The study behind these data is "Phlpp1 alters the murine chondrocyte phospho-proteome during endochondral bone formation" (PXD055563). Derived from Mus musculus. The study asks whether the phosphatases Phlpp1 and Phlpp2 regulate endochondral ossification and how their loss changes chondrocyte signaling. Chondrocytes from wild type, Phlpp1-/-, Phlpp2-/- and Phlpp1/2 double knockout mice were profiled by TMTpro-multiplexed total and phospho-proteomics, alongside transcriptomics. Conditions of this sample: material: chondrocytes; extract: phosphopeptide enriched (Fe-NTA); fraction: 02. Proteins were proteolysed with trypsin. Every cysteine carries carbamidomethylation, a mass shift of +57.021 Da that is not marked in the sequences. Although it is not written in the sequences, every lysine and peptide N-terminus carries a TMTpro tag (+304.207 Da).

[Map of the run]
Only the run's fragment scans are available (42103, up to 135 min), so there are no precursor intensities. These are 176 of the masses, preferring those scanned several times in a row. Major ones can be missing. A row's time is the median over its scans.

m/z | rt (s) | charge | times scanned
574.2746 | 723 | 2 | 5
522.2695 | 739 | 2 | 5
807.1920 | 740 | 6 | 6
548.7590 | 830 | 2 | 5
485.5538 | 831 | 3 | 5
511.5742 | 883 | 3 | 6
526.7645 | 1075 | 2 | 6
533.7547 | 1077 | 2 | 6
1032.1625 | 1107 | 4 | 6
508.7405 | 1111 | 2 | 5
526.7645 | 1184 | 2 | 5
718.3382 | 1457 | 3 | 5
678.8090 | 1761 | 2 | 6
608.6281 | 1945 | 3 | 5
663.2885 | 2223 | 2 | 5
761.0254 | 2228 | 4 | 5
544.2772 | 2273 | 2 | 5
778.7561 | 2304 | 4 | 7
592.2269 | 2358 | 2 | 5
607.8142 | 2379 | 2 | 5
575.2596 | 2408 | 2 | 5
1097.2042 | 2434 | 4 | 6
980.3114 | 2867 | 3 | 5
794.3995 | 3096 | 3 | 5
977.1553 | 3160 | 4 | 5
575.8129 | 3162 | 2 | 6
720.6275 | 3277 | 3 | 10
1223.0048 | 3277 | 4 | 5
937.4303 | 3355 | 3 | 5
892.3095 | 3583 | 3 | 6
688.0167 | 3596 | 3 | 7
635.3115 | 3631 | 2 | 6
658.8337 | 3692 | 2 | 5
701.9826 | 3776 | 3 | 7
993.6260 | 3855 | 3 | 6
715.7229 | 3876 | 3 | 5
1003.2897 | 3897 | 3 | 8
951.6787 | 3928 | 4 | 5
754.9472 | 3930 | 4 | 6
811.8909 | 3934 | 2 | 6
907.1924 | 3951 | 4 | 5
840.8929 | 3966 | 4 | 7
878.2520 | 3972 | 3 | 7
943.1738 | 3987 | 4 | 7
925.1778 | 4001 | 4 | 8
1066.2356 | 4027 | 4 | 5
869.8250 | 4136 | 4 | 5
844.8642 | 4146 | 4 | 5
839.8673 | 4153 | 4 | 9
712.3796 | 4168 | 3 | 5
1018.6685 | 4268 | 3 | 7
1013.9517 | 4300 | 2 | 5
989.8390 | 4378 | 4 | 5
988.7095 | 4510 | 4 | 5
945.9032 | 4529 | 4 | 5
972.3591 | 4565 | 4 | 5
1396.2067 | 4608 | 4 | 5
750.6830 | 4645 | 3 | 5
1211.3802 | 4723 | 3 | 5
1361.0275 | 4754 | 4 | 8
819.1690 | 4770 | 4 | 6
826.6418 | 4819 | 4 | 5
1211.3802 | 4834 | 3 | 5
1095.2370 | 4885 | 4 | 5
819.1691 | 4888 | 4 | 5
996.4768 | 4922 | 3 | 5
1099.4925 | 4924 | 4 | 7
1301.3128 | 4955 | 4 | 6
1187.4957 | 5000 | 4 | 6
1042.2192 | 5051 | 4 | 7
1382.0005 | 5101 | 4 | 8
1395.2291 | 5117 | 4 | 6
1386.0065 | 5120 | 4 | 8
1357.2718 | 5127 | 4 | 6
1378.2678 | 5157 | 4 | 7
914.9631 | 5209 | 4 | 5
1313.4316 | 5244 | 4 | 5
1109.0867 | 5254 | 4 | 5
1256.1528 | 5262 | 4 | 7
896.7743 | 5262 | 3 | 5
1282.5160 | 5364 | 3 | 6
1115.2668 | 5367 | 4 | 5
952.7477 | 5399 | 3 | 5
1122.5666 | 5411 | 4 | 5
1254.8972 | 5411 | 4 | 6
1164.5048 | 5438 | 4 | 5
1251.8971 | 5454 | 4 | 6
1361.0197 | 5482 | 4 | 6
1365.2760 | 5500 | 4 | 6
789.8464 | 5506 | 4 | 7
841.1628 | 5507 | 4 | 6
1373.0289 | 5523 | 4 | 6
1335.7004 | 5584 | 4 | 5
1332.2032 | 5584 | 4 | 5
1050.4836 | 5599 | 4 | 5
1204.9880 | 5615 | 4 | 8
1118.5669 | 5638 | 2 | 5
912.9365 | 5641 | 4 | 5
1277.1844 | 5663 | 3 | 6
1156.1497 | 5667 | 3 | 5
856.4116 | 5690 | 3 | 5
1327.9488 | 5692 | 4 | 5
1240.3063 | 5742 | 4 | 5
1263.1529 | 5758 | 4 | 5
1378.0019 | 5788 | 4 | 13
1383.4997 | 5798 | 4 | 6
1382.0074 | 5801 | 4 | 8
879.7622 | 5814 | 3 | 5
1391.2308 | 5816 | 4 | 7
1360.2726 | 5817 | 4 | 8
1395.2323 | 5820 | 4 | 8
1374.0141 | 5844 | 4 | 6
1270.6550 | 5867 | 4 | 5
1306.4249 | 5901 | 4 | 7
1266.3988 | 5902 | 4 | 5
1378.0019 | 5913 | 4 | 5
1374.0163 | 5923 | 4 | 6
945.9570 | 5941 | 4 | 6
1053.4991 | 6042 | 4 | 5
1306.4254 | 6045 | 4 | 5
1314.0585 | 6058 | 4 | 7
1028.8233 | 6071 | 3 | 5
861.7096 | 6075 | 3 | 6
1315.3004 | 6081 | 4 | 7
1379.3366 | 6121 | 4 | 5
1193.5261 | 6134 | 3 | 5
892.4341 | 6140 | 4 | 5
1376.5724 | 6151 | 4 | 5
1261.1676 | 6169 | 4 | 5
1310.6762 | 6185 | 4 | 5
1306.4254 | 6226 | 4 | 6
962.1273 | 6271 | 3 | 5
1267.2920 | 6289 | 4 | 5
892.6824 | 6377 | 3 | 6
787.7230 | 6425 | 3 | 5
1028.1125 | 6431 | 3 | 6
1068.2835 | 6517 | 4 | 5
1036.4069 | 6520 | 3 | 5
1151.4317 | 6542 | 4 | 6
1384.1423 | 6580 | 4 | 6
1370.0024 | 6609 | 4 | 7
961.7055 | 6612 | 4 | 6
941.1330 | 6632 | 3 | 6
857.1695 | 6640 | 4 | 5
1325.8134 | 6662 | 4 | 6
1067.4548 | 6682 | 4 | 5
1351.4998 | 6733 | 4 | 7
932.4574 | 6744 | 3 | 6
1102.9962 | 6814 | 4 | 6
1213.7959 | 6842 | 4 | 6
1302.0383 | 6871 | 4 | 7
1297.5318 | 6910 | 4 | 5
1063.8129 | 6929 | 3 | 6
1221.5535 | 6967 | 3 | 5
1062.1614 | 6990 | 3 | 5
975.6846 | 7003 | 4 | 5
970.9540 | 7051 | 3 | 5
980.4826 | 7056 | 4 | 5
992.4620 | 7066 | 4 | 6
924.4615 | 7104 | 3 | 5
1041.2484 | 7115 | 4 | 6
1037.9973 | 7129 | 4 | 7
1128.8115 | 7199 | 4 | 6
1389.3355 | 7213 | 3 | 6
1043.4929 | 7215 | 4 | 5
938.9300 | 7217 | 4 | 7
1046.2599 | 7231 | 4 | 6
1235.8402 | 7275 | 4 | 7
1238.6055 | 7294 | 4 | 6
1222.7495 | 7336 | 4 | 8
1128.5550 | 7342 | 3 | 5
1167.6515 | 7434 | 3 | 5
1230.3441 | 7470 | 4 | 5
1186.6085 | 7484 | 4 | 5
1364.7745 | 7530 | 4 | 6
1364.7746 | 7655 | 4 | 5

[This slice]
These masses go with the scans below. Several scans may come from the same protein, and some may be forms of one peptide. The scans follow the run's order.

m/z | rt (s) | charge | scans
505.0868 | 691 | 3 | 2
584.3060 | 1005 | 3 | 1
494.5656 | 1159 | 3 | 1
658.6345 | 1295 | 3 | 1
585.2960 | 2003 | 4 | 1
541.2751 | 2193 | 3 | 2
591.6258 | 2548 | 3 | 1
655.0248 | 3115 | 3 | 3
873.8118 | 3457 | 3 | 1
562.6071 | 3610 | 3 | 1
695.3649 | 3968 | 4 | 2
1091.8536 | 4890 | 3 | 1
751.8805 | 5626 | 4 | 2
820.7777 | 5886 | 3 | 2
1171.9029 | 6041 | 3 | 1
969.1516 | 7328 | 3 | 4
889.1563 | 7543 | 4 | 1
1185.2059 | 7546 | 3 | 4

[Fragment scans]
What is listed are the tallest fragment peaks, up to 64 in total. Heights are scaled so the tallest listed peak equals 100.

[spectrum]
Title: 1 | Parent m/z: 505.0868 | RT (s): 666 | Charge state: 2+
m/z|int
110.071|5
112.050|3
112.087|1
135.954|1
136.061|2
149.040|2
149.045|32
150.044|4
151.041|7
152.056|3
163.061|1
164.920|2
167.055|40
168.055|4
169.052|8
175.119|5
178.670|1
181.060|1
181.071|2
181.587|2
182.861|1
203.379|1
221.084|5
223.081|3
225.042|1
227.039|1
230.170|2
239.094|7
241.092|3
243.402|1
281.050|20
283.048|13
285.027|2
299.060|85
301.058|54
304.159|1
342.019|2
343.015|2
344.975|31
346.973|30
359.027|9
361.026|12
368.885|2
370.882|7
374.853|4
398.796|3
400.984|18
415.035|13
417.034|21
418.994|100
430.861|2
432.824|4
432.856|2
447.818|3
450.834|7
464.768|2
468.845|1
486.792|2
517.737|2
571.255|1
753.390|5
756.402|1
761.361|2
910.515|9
ID: none found

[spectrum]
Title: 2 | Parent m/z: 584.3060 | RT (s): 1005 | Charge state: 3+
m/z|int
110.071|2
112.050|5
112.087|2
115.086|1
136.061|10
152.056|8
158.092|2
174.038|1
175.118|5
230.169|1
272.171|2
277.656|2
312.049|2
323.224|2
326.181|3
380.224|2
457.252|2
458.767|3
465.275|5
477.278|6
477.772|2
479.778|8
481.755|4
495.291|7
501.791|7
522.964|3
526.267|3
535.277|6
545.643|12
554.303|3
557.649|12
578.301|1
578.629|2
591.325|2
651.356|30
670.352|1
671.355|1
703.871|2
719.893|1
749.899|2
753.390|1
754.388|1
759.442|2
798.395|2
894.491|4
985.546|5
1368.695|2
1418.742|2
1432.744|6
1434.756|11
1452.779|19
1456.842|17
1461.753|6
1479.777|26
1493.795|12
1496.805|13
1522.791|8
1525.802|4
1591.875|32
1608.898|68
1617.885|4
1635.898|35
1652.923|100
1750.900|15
ID: RQTS(ph)SRPPPAGGR 65%; alternatively RQT(ph)SSRPPPAGGR 15%
Localization is not certain.
From: Unconventional myosin-Ie (Myo1e, E9Q634), if the peptide is right
Peak assignments (best match): imm(R-NH3) = 112.087; y1-NH3 = 158.092; y1 = 175.118; y6^2+ = 277.656; y7^2+ = 326.181; b4-H3PO4^2+ = 380.224; y5 = 457.252; b6-H3PO4^2+ = 501.791; y6 = 554.303; prec-H2O^3+ = 578.301; prec-NH3^3+ = 578.629; y7 = 651.356; b4-H3PO4 = 759.442; y9 = 894.491; prec = 1750.900

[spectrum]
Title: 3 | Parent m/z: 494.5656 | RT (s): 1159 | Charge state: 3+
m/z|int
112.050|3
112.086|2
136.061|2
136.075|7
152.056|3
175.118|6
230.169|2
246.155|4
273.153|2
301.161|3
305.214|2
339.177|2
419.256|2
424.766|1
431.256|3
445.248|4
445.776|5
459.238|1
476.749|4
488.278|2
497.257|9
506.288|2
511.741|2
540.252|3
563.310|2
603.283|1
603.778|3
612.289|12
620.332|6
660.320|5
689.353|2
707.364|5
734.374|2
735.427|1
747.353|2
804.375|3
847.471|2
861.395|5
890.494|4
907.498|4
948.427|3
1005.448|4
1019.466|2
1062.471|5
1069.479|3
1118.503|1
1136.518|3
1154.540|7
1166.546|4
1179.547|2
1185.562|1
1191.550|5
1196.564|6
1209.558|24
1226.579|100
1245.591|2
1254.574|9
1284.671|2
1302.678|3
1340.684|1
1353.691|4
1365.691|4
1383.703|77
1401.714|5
ID: GGSGGSYGRGS(ph)R 90%
From: Keratin, type I cytoskeletal 9 (KRT9, P35527, Homo sapiens) (or a close relative), a common contaminant
Peak assignments: imm(R-NH3) = 112.086; imm(Y) = 136.075; y1 = 175.118; y3-H3PO4 = 301.161; tag ion = 305.214; y6-H3PO4^2+ = 339.177; b2 = 419.256; b3-H2O = 488.278; b3 = 506.288; y11-H3PO4^2+ = 511.741; b4 = 563.310; b5 = 620.332; b6-H2O = 689.353; b6 = 707.364

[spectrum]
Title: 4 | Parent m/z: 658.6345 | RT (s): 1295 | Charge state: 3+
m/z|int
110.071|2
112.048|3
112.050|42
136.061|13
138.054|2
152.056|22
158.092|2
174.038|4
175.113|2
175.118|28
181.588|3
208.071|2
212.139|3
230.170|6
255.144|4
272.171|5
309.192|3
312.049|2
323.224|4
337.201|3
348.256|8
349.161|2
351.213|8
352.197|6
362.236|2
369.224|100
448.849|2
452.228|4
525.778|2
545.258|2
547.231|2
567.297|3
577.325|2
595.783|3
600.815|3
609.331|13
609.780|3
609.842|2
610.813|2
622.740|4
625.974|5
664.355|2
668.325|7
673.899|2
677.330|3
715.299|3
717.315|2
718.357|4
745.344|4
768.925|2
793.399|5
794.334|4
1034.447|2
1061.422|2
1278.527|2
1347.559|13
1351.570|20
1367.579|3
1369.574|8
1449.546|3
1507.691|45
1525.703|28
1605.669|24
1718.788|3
ID: GSQSETRT(ph)SDGDPPR 70%; alternatively GSQSETRTS(ph)DGDPPR 25%
Localization is not certain.
From: FRAT3 (Peg12, Q9WVA7)
Peak assignments (best match): y1-NH3 = 158.092; y1 = 175.118; y2-NH3 = 255.144; y2 = 272.171; y3-H2O = 351.213; y3-NH3 = 352.197; b1 = 362.236; y3 = 369.224; b7^2+ = 525.778; b8-H3PO4^2+ = 567.297; b3 = 577.325; b9-H3PO4^2+ = 610.813; prec-H3PO4^3+ = 625.974; b4 = 664.355; b10-H3PO4^2+ = 668.325; b10^2+ = 717.315; b5 = 793.399; b12-H2O^2+ = 794.334; b12-H3PO4 = 1507.691; b12 = 1605.669

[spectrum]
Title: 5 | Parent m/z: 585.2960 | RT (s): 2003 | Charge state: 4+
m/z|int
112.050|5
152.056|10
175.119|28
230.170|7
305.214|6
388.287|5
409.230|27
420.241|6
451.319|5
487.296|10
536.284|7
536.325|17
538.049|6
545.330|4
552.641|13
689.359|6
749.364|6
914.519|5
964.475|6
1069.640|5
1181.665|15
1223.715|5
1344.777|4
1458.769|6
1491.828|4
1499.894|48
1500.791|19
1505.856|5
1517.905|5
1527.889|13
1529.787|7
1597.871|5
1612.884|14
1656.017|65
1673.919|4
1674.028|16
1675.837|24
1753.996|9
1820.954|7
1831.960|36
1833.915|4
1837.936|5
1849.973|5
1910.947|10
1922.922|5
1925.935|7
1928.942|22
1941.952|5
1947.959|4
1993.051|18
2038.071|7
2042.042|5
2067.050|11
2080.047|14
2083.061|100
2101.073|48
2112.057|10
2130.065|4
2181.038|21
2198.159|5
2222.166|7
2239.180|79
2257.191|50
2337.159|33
ID: DEAEKPARPCS(ph)PHR 90%
From: Active breakpoint cluster region-related protein (Abr, A0A571BG95)
Peak assignments: y1 = 175.119; tag ion = 305.214; y3 = 409.230; b1 = 420.241; b4 = 749.364; b5 = 1181.665; y10-H3PO4 = 1491.828; b8 = 1505.856; y13-H3PO4 = 1820.954; b11-H3PO4 = 1831.960

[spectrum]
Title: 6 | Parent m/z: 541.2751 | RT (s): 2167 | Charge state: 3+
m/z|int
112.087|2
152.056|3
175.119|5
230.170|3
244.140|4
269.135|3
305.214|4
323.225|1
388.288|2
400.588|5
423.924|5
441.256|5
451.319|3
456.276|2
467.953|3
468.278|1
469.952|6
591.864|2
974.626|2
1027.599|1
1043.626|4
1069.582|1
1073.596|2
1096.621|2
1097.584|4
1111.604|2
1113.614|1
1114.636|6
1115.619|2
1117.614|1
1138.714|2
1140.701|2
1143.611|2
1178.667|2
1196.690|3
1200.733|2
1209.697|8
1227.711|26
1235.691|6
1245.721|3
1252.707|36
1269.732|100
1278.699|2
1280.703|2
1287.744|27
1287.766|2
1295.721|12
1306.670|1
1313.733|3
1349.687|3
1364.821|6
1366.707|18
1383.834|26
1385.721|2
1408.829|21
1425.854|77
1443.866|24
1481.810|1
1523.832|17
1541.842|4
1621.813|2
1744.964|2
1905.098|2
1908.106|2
ID: YGKS(ph)RS(ph)R 50%
From: Serine/arginine-rich splicing factor 6 (Srsf6, Q3TWW8), if the peptide is right
Peak assignments: imm(R-NH3) = 112.087; y1 = 175.119; y2-H3PO4 = 244.140; tag ion = 305.214; b1 = 468.278; b5-H3PO4^2+ = 591.864; a5 = 1252.707; b5 = 1280.703; prec = 1621.813

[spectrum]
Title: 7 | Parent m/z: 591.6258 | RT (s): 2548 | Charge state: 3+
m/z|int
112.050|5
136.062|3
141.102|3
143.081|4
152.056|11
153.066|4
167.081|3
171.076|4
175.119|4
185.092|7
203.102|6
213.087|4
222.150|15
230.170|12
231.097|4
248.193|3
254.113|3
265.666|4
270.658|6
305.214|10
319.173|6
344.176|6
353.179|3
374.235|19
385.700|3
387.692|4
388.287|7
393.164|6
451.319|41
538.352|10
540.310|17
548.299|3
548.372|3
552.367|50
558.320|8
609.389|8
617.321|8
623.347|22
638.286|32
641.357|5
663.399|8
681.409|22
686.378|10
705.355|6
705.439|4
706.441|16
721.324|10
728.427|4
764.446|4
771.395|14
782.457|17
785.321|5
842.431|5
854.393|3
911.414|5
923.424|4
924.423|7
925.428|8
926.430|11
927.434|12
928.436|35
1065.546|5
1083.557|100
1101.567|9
ID: S(ph)PSM(ox)STTETK 99%
From: Calpastatin (Cast, P51125)
Peak assignments: tag ion = 305.214; y1 = 451.319; y2 = 552.367; b3-H3PO4 = 558.320; b3-H2O = 638.286; y3-H2O = 663.399; y3 = 681.409; b4-H3PO4 = 705.355; y4-H2O = 764.446; y4 = 782.457; b4-H2O = 785.321

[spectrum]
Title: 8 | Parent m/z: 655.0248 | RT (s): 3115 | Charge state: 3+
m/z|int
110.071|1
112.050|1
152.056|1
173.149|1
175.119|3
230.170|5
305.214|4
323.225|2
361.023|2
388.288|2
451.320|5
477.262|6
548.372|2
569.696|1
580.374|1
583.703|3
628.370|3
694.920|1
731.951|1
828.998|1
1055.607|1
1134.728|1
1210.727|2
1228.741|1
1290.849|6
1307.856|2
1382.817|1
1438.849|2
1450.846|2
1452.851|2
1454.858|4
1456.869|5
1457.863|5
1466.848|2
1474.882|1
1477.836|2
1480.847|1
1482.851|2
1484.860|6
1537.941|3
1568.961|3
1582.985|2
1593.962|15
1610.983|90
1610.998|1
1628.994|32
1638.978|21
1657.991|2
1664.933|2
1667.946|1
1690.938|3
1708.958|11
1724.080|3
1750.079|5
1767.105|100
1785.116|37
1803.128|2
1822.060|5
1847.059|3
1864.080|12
ID: GDIKS(ph)KS(ph)R 85%; alternatively GDLKS(ph)KS(ph)R 5%
Mass alone cannot separate the I and L versions.
From: Serine/arginine-rich splicing factor 6 (Srsf6, Q3TWW8)
Peak assignments (best match): y1 = 175.119; tag ion = 305.214; b2 = 477.262; y6-H3PO4^2+ = 694.920; b7-H3PO4 = 1690.938

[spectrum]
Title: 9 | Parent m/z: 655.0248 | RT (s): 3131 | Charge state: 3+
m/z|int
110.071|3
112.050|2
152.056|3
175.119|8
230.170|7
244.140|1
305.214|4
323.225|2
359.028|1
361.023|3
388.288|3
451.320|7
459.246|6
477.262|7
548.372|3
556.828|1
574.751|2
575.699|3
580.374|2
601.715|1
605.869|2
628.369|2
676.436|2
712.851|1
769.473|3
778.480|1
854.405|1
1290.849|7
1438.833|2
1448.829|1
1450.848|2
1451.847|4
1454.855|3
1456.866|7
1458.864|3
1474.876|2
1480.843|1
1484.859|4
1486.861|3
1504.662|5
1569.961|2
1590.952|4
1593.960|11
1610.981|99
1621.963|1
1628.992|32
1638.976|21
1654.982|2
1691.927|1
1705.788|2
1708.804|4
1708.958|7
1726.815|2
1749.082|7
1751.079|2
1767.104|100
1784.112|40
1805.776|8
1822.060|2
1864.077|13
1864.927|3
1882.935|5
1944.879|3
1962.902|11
ID: GDIKS(ph)KS(ph)R 85%; alternatively GDLKS(ph)KS(ph)R 5%
Mass alone cannot separate the I and L versions.
From: Serine/arginine-rich splicing factor 6 (Srsf6, Q3TWW8)
Peak assignments (best match): y1 = 175.119; y2-H3PO4 = 244.140; tag ion = 305.214; b2-H2O = 459.246; b2 = 477.262; y3-H3PO4 = 676.436; a6 = 1593.960; b6 = 1621.963

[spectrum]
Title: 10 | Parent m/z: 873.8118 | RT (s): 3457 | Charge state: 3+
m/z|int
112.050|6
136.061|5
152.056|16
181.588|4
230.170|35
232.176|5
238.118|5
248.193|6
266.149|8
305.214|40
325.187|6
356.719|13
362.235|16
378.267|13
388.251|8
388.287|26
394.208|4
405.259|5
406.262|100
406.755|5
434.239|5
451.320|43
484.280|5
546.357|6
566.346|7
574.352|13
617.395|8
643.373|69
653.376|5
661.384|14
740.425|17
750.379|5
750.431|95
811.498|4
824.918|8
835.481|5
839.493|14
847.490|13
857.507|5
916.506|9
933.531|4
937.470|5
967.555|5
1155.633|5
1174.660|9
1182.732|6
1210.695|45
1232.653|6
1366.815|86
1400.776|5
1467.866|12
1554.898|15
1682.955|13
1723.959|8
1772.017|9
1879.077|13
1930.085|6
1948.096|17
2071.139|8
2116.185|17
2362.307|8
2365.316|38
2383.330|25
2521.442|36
ID: TPAS(ph)PVQSTPSKPSDK 99%
From: Calpastatin (Cast, P51125)
Peak assignments: tag ion = 305.214; internal PVQ = 325.187; a1 = 378.267; b1 = 406.262; y1 = 451.320; a3 = 546.357; y2 = 566.346; b3 = 574.352; internal PSK = 617.395; b4-H3PO4 = 643.373; y3 = 653.376; b5-H3PO4 = 740.425; y4 = 750.431; b6-H3PO4 = 839.493; internal PSKPSD = 916.506; b6 = 937.470; b7-H3PO4 = 967.555; b9-H3PO4 = 1155.633; y5 = 1182.732; y7 = 1366.815; y8 = 1467.866; y9 = 1554.898; y10 = 1682.955; b12-H3PO4 = 1772.017; y12 = 1879.077; y13-H3PO4 = 1948.096; b15-H3PO4 = 2071.139; y15-H3PO4 = 2116.185

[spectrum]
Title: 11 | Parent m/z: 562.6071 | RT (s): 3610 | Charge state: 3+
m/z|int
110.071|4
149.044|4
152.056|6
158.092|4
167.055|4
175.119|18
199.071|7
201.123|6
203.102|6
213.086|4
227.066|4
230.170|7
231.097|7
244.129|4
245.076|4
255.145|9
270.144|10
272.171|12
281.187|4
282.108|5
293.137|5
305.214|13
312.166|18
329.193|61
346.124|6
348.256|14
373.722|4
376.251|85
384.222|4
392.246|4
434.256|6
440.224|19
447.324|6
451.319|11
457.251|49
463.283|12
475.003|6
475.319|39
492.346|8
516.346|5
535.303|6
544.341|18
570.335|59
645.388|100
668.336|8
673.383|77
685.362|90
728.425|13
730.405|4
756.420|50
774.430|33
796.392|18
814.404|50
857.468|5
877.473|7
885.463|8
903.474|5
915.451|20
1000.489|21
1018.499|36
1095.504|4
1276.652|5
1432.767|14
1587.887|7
ID: AVS(ph)ETEDLQGPR 99%
From: AN1-type zinc finger protein 6 (Zfand6, Q9DCH6)
Peak assignments: y1-NH3 = 158.092; y1 = 175.119; internal ET-CO = 203.102; internal ET-H2O = 213.086; internal ED-H2O = 227.066; internal ET = 231.097; internal ED = 245.076; y2-NH3 = 255.145; y2 = 272.171; tag ion = 305.214; y3-NH3 = 312.166; y3 = 329.193; internal TED = 346.124; a1 = 348.256; b1 = 376.251; y4-NH3 = 440.224; a2 = 447.324; y4 = 457.251; b2 = 475.319; b3-H3PO4 = 544.341; y5 = 570.335; y6-NH3 = 668.336; b4-H3PO4 = 673.383; y6 = 685.362; b5-H3PO4 = 774.430; y7-H2O = 796.392; y7 = 814.404; b6-H3PO4 = 903.474; y8 = 915.451; b7-H3PO4 = 1018.499

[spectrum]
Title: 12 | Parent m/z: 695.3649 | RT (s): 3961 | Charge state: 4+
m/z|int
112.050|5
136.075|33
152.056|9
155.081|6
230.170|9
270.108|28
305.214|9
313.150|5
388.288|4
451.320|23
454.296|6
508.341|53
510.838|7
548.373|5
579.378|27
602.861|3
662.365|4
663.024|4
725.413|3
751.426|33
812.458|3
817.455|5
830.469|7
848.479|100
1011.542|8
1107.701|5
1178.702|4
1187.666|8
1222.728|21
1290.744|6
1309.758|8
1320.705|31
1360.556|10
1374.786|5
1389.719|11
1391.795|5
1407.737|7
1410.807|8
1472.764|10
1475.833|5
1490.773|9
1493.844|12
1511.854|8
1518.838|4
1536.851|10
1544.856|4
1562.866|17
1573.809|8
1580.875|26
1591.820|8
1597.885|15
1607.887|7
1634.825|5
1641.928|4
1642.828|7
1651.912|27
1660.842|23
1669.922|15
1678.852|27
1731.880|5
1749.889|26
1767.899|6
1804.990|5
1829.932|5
ID: KTS(ph)LSDSTTSAYPGDAGK 70%; alternatively KT(ph)SLSDSTTSAYPGDAGK 25%
Localization is not certain.
From: Rab3 GTPase-activating protein catalytic subunit (Rab3gap1, Q80UJ7)
Peak assignments (best match): imm(Y) = 136.075; internal PG = 155.081; internal PGD = 270.108; tag ion = 305.214; y1 = 451.320; b3-H3PO4^2+ = 454.296; y2 = 508.341; b4-H3PO4^2+ = 510.838; y3 = 579.378; y5 = 751.426; y6-H2O = 830.469; y6 = 848.479; y7 = 1011.542; b5-H3PO4 = 1107.701; b5-H2O = 1187.666; b6-H3PO4 = 1222.728; b7-H3PO4 = 1309.758; b6 = 1320.705; b7-H2O = 1389.719; b7 = 1407.737; b8-H3PO4 = 1410.807; b8-H2O = 1490.773; b9-H3PO4 = 1511.854; b9-H2O = 1591.820; b11-H3PO4 = 1669.922; b10-H2O = 1678.852; b11-H2O = 1749.889; b11 = 1767.899

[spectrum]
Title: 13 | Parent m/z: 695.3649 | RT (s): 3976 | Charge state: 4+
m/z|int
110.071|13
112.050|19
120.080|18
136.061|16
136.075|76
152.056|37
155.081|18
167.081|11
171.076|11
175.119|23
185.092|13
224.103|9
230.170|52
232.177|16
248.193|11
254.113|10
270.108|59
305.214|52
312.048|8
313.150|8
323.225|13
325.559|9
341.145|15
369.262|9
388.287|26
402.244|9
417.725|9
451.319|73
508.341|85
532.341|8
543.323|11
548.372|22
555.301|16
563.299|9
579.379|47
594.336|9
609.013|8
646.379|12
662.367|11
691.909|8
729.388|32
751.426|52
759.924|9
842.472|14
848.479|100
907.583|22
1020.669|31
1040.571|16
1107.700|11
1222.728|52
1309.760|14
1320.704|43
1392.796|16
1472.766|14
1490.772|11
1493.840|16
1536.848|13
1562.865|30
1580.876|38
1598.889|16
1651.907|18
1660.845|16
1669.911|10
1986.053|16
ID: KTS(ph)LSDSTTSAYPGDAGK 50%; alternatively KTSLS(ph)DSTTSAYPGDAGK 25%; alternatively KT(ph)SLSDSTTSAYPGDAGK 15%
Localization is not certain.
From: Rab3 GTPase-activating protein catalytic subunit (Rab3gap1, Q80UJ7)
Peak assignments (best match): imm(Y) = 136.075; internal PG = 155.081; internal PGD = 270.108; tag ion = 305.214; internal PGDA = 341.145; b1^2+ = 369.262; y1 = 451.319; y2 = 508.341; y3 = 579.379; b5-H2O^2+ = 594.336; y5 = 751.426; y6 = 848.479; b3-H3PO4 = 907.583; b4-H3PO4 = 1020.669; b5-H3PO4 = 1107.700; b6-H3PO4 = 1222.728; b7-H3PO4 = 1309.760; b6 = 1320.704; b8-H2O = 1490.772; b10-H3PO4 = 1598.889; b11-H3PO4 = 1669.911

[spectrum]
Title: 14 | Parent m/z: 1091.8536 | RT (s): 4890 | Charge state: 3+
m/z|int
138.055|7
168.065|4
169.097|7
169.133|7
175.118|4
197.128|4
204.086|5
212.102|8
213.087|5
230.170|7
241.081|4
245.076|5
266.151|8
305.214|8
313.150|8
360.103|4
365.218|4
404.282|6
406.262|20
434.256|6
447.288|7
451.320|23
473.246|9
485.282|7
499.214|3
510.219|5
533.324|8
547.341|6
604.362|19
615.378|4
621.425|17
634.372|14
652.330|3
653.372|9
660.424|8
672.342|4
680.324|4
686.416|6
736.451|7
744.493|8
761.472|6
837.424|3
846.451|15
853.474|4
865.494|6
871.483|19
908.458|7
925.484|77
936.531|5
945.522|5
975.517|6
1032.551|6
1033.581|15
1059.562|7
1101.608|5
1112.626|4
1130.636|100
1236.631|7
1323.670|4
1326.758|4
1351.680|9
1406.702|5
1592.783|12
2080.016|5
ID: ELLTSDS(ph)PPHNDIM(ox)SPVDPGVAQPNSR 55%; alternatively ELLTS(ph)DSPPHNDIM(ox)SPVDPGVAQPNSR 30%
Localization is not certain.
From: Forkhead box protein O1 (Foxo1, Q9R1E0)
Peak assignments (best match): y1 = 175.118; tag ion = 305.214; a1 = 406.262; b1 = 434.256; y4 = 473.246; b2 = 547.341; b3 = 660.424; y6 = 672.342; b4 = 761.472; y9-NH3 = 908.458; y9 = 925.484; b6-H2O = 945.522; b7-H3PO4 = 1032.551; y12 = 1236.631; y13 = 1323.670; y14-CH4SO = 1406.702; b12-H3PO4 = 1592.783; y20-CH4SO = 2080.016

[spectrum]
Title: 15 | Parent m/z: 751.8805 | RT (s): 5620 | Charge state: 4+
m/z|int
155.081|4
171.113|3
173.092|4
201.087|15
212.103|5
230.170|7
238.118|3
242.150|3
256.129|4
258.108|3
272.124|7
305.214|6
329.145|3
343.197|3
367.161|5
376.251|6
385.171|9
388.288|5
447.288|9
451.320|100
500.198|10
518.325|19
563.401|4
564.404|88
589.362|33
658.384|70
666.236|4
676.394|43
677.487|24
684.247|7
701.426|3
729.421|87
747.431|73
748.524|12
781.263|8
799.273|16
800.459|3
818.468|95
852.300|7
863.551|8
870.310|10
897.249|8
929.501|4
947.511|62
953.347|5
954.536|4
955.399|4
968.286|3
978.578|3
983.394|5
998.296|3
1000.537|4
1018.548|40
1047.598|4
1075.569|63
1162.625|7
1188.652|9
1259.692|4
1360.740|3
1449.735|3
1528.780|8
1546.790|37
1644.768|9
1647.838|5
ID: AAAASAAEAGIATPGTEDS(ph)DDALLK 90%; alternatively AAAASAAEAGIATPGT(ph)EDSDDALLK 5%
Localization is not certain.
From: 26S proteasome non-ATPase regulatory subunit 4 (Psmd4, O35226)
Peak assignments (best match): internal PG = 155.081; internal GI = 171.113; internal AT = 173.092; internal AE = 201.087; internal TPG-H2O = 238.118; internal AGI = 242.150; internal TPG = 256.129; internal EAG = 258.108; internal AAE = 272.124; tag ion = 305.214; internal AEAG = 329.145; internal GIAT = 343.197; b1 = 376.251; internal PGTE = 385.171; b2 = 447.288; y1 = 451.320; internal PGTED = 500.198; b3 = 518.325; y2 = 564.404; b4 = 589.362; b5-H2O = 658.384; b5 = 676.394; y3 = 677.487; b6-H2O = 729.421; b6 = 747.431; y4 = 748.524; b7-H2O = 800.459; b7 = 818.468; y5 = 863.551; b8-H2O = 929.501; b8 = 947.511; y6 = 978.578; b9-H2O = 1000.537; b9 = 1018.548; y7-H3PO4 = 1047.598; b10 = 1075.569; y8-H3PO4 = 1162.625; b11 = 1188.652; b12 = 1259.692; b13 = 1360.740; y11-H3PO4 = 1449.735; y12-H3PO4 = 1546.790; y12 = 1644.768; y13-H3PO4 = 1647.838

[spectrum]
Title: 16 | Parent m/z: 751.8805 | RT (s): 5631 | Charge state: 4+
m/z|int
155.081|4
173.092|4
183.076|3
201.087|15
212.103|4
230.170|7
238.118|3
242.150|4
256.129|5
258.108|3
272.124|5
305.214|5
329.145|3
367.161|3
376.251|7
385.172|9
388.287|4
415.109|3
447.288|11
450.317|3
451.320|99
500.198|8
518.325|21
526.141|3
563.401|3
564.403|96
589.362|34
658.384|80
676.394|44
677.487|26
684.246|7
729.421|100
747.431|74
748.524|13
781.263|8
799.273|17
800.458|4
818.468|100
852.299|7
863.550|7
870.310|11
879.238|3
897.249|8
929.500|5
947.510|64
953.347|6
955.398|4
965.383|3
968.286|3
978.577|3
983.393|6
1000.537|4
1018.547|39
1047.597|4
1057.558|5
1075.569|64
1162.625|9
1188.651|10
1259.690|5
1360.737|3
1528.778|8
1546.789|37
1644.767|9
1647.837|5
Same precursor as scan 15 and at about the same time. Shared peaks include scan 15's b13, y1, y2, y3, y4, y5, y6 and y12.
ID: AAAASAAEAGIATPGTEDS(ph)DDALLK 95%
From: 26S proteasome non-ATPase regulatory subunit 4 (Psmd4, O35226)
Peak assignments: internal PG = 155.081; internal AT = 173.092; internal AE-H2O = 183.076; internal AE = 201.087; internal TPG-H2O = 238.118; internal AGI = 242.150; internal TPG = 256.129; internal EAG = 258.108; internal AAE = 272.124; tag ion = 305.214; internal AEAG = 329.145; b1 = 376.251; internal PGTE = 385.172; b2 = 447.288; y1 = 451.320; internal PGTED = 500.198; b3 = 518.325; y2 = 564.403; b4 = 589.362; b5-H2O = 658.384; b5 = 676.394; y3 = 677.487; b6-H2O = 729.421; b6 = 747.431; y4 = 748.524; b7-H2O = 800.458; b7 = 818.468; y5 = 863.550; b8-H2O = 929.500; b8 = 947.510; y6 = 978.577; b9-H2O = 1000.537; b9 = 1018.547; y7-H3PO4 = 1047.597; b10-H2O = 1057.558; b10 = 1075.569; y8-H3PO4 = 1162.625; b11 = 1188.651; b12 = 1259.690; b13 = 1360.737; y12-H3PO4 = 1546.789; y12 = 1644.767; y13-H3PO4 = 1647.837

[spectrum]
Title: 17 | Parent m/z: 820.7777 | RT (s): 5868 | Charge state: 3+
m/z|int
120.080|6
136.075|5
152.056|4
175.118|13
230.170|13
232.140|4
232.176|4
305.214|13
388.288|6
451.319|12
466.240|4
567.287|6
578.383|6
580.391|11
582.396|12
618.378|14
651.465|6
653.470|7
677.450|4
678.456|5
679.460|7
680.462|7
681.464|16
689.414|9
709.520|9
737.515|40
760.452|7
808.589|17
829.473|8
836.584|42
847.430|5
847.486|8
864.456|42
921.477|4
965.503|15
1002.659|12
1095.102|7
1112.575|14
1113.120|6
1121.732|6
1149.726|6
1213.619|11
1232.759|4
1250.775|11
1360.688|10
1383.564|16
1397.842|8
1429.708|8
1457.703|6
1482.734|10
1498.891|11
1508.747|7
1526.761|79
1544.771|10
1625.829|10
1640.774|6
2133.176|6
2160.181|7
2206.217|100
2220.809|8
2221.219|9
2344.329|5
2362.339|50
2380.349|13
ID: KVPS(ph)FTFTPTVTYQR 99%
From: Roundabout homolog 1 (Robo1, O89026)
Peak assignments: imm(F) = 120.080; imm(Y) = 136.075; y1 = 175.118; tag ion = 305.214; y3 = 466.240; y4 = 567.287; a1 = 709.520; b1 = 737.515; a2 = 808.589; b2 = 836.584; y7-NH3 = 847.430; y7 = 864.456; y8 = 965.503; b4-H3PO4 = 1002.659; y9 = 1112.575; b5-H3PO4 = 1149.726; y10 = 1213.619; b6-H3PO4 = 1250.775; y11 = 1360.688; b7-H3PO4 = 1397.842; y12-H3PO4 = 1429.708; b8-H3PO4 = 1498.891; y13-H3PO4 = 1526.761; y14-H3PO4 = 1625.829

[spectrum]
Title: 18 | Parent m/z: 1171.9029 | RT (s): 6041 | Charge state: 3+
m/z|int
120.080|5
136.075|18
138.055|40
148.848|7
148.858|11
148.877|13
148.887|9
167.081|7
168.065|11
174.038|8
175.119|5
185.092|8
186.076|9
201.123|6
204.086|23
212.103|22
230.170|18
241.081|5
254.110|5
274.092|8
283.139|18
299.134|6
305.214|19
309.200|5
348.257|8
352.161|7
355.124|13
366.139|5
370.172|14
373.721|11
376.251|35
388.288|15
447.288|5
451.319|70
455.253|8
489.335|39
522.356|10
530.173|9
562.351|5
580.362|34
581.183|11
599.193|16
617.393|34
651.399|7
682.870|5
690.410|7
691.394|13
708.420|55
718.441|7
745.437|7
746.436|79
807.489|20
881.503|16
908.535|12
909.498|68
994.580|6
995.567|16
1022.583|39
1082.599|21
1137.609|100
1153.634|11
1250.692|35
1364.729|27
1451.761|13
ID: not identified

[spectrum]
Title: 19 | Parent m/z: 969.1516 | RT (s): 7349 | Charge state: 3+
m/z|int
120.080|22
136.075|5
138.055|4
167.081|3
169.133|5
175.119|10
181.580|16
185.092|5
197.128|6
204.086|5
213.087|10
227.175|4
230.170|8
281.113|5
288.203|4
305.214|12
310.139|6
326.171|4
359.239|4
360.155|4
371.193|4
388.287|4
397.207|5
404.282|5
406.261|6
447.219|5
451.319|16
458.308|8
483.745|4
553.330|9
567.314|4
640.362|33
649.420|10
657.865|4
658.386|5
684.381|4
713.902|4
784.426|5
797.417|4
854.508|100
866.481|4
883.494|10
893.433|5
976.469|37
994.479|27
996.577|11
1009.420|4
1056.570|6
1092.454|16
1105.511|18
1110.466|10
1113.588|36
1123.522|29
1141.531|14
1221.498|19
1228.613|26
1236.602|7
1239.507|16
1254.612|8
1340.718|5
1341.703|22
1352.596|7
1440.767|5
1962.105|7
ID: TFSSS(ph)DTELLVLN(deam)GSDPVAEVAIR 90%
From: C2 domain-containing protein 2 (C2cd2, E9Q3C1)
Peak assignments: imm(F) = 120.080; internal PV-CO = 169.133; y1 = 175.119; internal DP-CO = 185.092; internal PV = 197.128; internal DP = 213.087; internal LL = 227.175; y2 = 288.203; tag ion = 305.214; y3 = 359.239; internal AEVA = 371.193; internal PVAE = 397.207; b1 = 406.261; y4 = 458.308; b2 = 553.330; internal PVAEVA = 567.314; b3 = 640.362; y6 = 658.386; y8 = 854.508; b6 = 1009.420; y10 = 1056.570; b7-H2O = 1092.454; b7 = 1110.466; y11 = 1113.588; b8-H3PO4 = 1141.531; b8-H2O = 1221.498; y12 = 1228.613; b8 = 1239.507; b9-H3PO4 = 1254.612; y13 = 1341.703; b9 = 1352.596; y14 = 1440.767

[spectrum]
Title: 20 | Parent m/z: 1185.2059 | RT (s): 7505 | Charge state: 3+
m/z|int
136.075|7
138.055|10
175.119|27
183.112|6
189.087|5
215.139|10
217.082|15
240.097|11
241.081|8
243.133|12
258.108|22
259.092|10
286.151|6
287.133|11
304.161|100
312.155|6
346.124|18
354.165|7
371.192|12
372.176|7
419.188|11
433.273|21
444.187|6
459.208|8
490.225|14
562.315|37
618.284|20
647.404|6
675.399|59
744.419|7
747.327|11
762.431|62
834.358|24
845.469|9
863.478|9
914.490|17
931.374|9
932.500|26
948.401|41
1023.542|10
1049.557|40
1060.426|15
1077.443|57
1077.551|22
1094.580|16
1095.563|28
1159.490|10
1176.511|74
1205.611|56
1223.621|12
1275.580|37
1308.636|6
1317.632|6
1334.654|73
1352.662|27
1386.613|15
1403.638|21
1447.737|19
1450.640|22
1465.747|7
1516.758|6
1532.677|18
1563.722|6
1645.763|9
ID: QELSTS(ph)YQELSEELEQVVENSEQADER 95%
From: Proton-activated chloride channel (Pacc1, Q9D771)
Peak assignments: imm(Y) = 136.075; y1 = 175.119; internal ST = 189.087; internal EL-CO = 215.139; internal SE = 217.082; internal QE-H2O = 240.097; internal EE-H2O = 241.081; internal EL = 243.133; internal QE = 258.108; internal EE = 259.092; y2-H2O = 286.151; y2-NH3 = 287.133; y2 = 304.161; internal SEE = 346.124; internal EEL-H2O = 354.165; internal QEL = 371.192; internal EEL = 372.176; y3 = 419.188; b1 = 433.273; internal ELSE = 459.208; y4 = 490.225; b2 = 562.315; y5 = 618.284; a3 = 647.404; b3 = 675.399; b4-H2O = 744.419; y6 = 747.327; b4 = 762.431; y7 = 834.358; b5-H2O = 845.469; b5 = 863.478; y8-NH3 = 931.374; b6-H3PO4 = 932.500; y8 = 948.401; y9-NH3 = 1060.426; y9 = 1077.443; b7-H3PO4 = 1095.563; y10-NH3 = 1159.490; y10 = 1176.511; b8-H3PO4 = 1223.621; y11 = 1275.580; b9-H3PO4 = 1352.662; y12-NH3 = 1386.613; y12 = 1403.638; b9 = 1450.640; b10-H3PO4 = 1465.747; y13 = 1532.677; b10 = 1563.722; y14 = 1645.763

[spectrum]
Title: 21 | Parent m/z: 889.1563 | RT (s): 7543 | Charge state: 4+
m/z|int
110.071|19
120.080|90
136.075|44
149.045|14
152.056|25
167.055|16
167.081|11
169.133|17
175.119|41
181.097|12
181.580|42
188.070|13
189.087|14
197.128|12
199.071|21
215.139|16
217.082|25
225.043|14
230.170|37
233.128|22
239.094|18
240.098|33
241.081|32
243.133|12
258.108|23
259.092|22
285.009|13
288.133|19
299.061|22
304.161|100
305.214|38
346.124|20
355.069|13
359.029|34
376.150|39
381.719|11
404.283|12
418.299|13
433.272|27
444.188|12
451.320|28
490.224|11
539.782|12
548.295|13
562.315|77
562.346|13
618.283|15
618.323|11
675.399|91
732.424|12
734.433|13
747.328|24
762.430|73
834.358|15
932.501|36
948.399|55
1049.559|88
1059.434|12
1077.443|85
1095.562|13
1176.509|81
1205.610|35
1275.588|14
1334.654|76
Same neutral mass as scan 20, in a different charge state. A modification may sit on another residue here, which would move the fragments between the two sites. Shared peaks include that scan's y4, y5, y6, y7, y8, y9, y10 and y11.
ID: QELST(ph)SYQELSEELEQVVENSEQADER 55%; alternatively QELSTS(ph)YQELSEELEQVVENSEQADER 30%; alternatively QELSTSYQELS(ph)EELEQVVENSEQADER 10%
Localization is not certain.
From: Proton-activated chloride channel (Pacc1, Q9D771)
Peak assignments (best match): imm(Y) = 136.075; y1 = 175.119; internal SE-CO = 189.087; internal SE-H2O = 199.071; internal EL-CO = 215.139; internal SE = 217.082; internal QE-H2O = 240.098; internal EE-H2O = 241.081; internal EL = 243.133; internal QE = 258.108; internal EE = 259.092; y2 = 304.161; tag ion = 305.214; internal SEE = 346.124; b1 = 433.272; y4 = 490.224; b2 = 562.315; y5 = 618.283; b3 = 675.399; a4 = 734.433; y6 = 747.328; b4 = 762.430; y7 = 834.358; b6-H3PO4 = 932.501; y8 = 948.399; y9-H2O = 1059.434; y9 = 1077.443; b7-H3PO4 = 1095.562; y10 = 1176.509; y11 = 1275.588

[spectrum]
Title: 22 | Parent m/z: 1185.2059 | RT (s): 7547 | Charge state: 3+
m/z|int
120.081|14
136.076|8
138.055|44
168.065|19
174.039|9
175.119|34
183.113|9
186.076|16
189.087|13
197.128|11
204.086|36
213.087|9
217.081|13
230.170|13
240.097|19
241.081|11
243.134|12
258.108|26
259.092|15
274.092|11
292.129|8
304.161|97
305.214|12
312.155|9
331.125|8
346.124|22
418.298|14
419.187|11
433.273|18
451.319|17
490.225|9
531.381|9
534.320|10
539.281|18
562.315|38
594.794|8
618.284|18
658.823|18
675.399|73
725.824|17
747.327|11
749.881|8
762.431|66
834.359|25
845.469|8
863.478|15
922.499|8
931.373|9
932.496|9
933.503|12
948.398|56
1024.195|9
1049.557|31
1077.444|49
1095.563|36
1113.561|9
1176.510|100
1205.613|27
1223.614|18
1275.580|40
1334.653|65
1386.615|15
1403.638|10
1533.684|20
Same precursor as scan 20. Recurring here: scan 20's y5, y6, y7, y8, y9, y10, y11 and y12.
ID: QELSTS(ph)YQELSEELEQVVENSEQADER 95%
From: Proton-activated chloride channel (Pacc1, Q9D771)
Peak assignments: imm(Y) = 136.076; y1 = 175.119; internal ST = 189.087; internal SE = 217.081; internal QE-H2O = 240.097; internal EE-H2O = 241.081; internal EL = 243.134; internal QE = 258.108; internal EE = 259.092; internal YQ = 292.129; y2 = 304.161; tag ion = 305.214; internal ENS = 331.125; internal SEE = 346.124; y3 = 419.187; b1 = 433.273; y4 = 490.225; a2 = 534.320; b2 = 562.315; y5 = 618.284; b3 = 675.399; y6 = 747.327; b4 = 762.431; y7 = 834.359; b5-H2O = 845.469; b5 = 863.478; y8-NH3 = 931.373; b6-H3PO4 = 932.496; y8 = 948.398; y9 = 1077.444; b7-H3PO4 = 1095.563; y10 = 1176.510; b8-H3PO4 = 1223.614; y11 = 1275.580; y12-NH3 = 1386.615; y12 = 1403.638

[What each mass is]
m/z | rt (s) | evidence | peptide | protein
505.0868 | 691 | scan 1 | no label | -
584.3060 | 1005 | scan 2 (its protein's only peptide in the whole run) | RQTS(ph)SRPPPAGGR (uncertain) | Myo1e, if the peptide is right (rests on one peptide)
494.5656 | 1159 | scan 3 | GGSGGSYGRGS(ph)R | KRT9 of Homo sapiens (or a close relative), a contaminant
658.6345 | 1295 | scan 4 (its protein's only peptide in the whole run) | GSQSETRT(ph)SDGDPPR (site uncertain) | Peg12 (rests on one peptide)
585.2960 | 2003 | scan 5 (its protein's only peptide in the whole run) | DEAEKPARPCS(ph)PHR | Abr (rests on one peptide)
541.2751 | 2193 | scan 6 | YGKS(ph)RS(ph)R (only a guess) | Srsf6, if the peptide is right
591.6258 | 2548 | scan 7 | S(ph)PSM(ox)STTETK | Cast
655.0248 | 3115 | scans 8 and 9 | GDIKS(ph)KS(ph)R | Srsf6
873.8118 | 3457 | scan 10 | TPAS(ph)PVQSTPSKPSDK | Cast
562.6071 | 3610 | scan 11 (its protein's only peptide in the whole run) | AVS(ph)ETEDLQGPR | Zfand6 (rests on one peptide)
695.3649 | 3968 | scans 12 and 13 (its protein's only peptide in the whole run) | KTS(ph)LSDSTTSAYPGDAGK (site uncertain) | Rab3gap1 (rests on one peptide)
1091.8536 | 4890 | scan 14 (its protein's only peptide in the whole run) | ELLTSDS(ph)PPHNDIM(ox)SPVDPGVAQPNSR (site uncertain) | Foxo1 (rests on one peptide)
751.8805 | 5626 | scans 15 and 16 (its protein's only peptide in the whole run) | AAAASAAEAGIATPGTEDS(ph)DDALLK | Psmd4 (rests on one peptide)
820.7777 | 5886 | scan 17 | KVPS(ph)FTFTPTVTYQR | Robo1
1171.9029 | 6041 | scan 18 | no label | -
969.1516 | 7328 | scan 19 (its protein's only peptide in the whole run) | TFSSS(ph)DTELLVLN(deam)GSDPVAEVAIR | C2cd2 (rests on one peptide)
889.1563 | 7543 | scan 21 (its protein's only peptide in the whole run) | QELST(ph)SYQELSEELEQVVENSEQADER (site uncertain) | Pacc1 (rests on one peptide)
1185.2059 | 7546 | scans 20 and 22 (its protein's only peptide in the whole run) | QELSTS(ph)YQELSEELEQVVENSEQADER | Pacc1 (rests on one peptide)

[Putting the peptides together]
- Scans 7 and 10: 2 peptides of Calpastatin (Cast, P51125). These scans cover residues 81-90 and 216-231 of its 788 residues.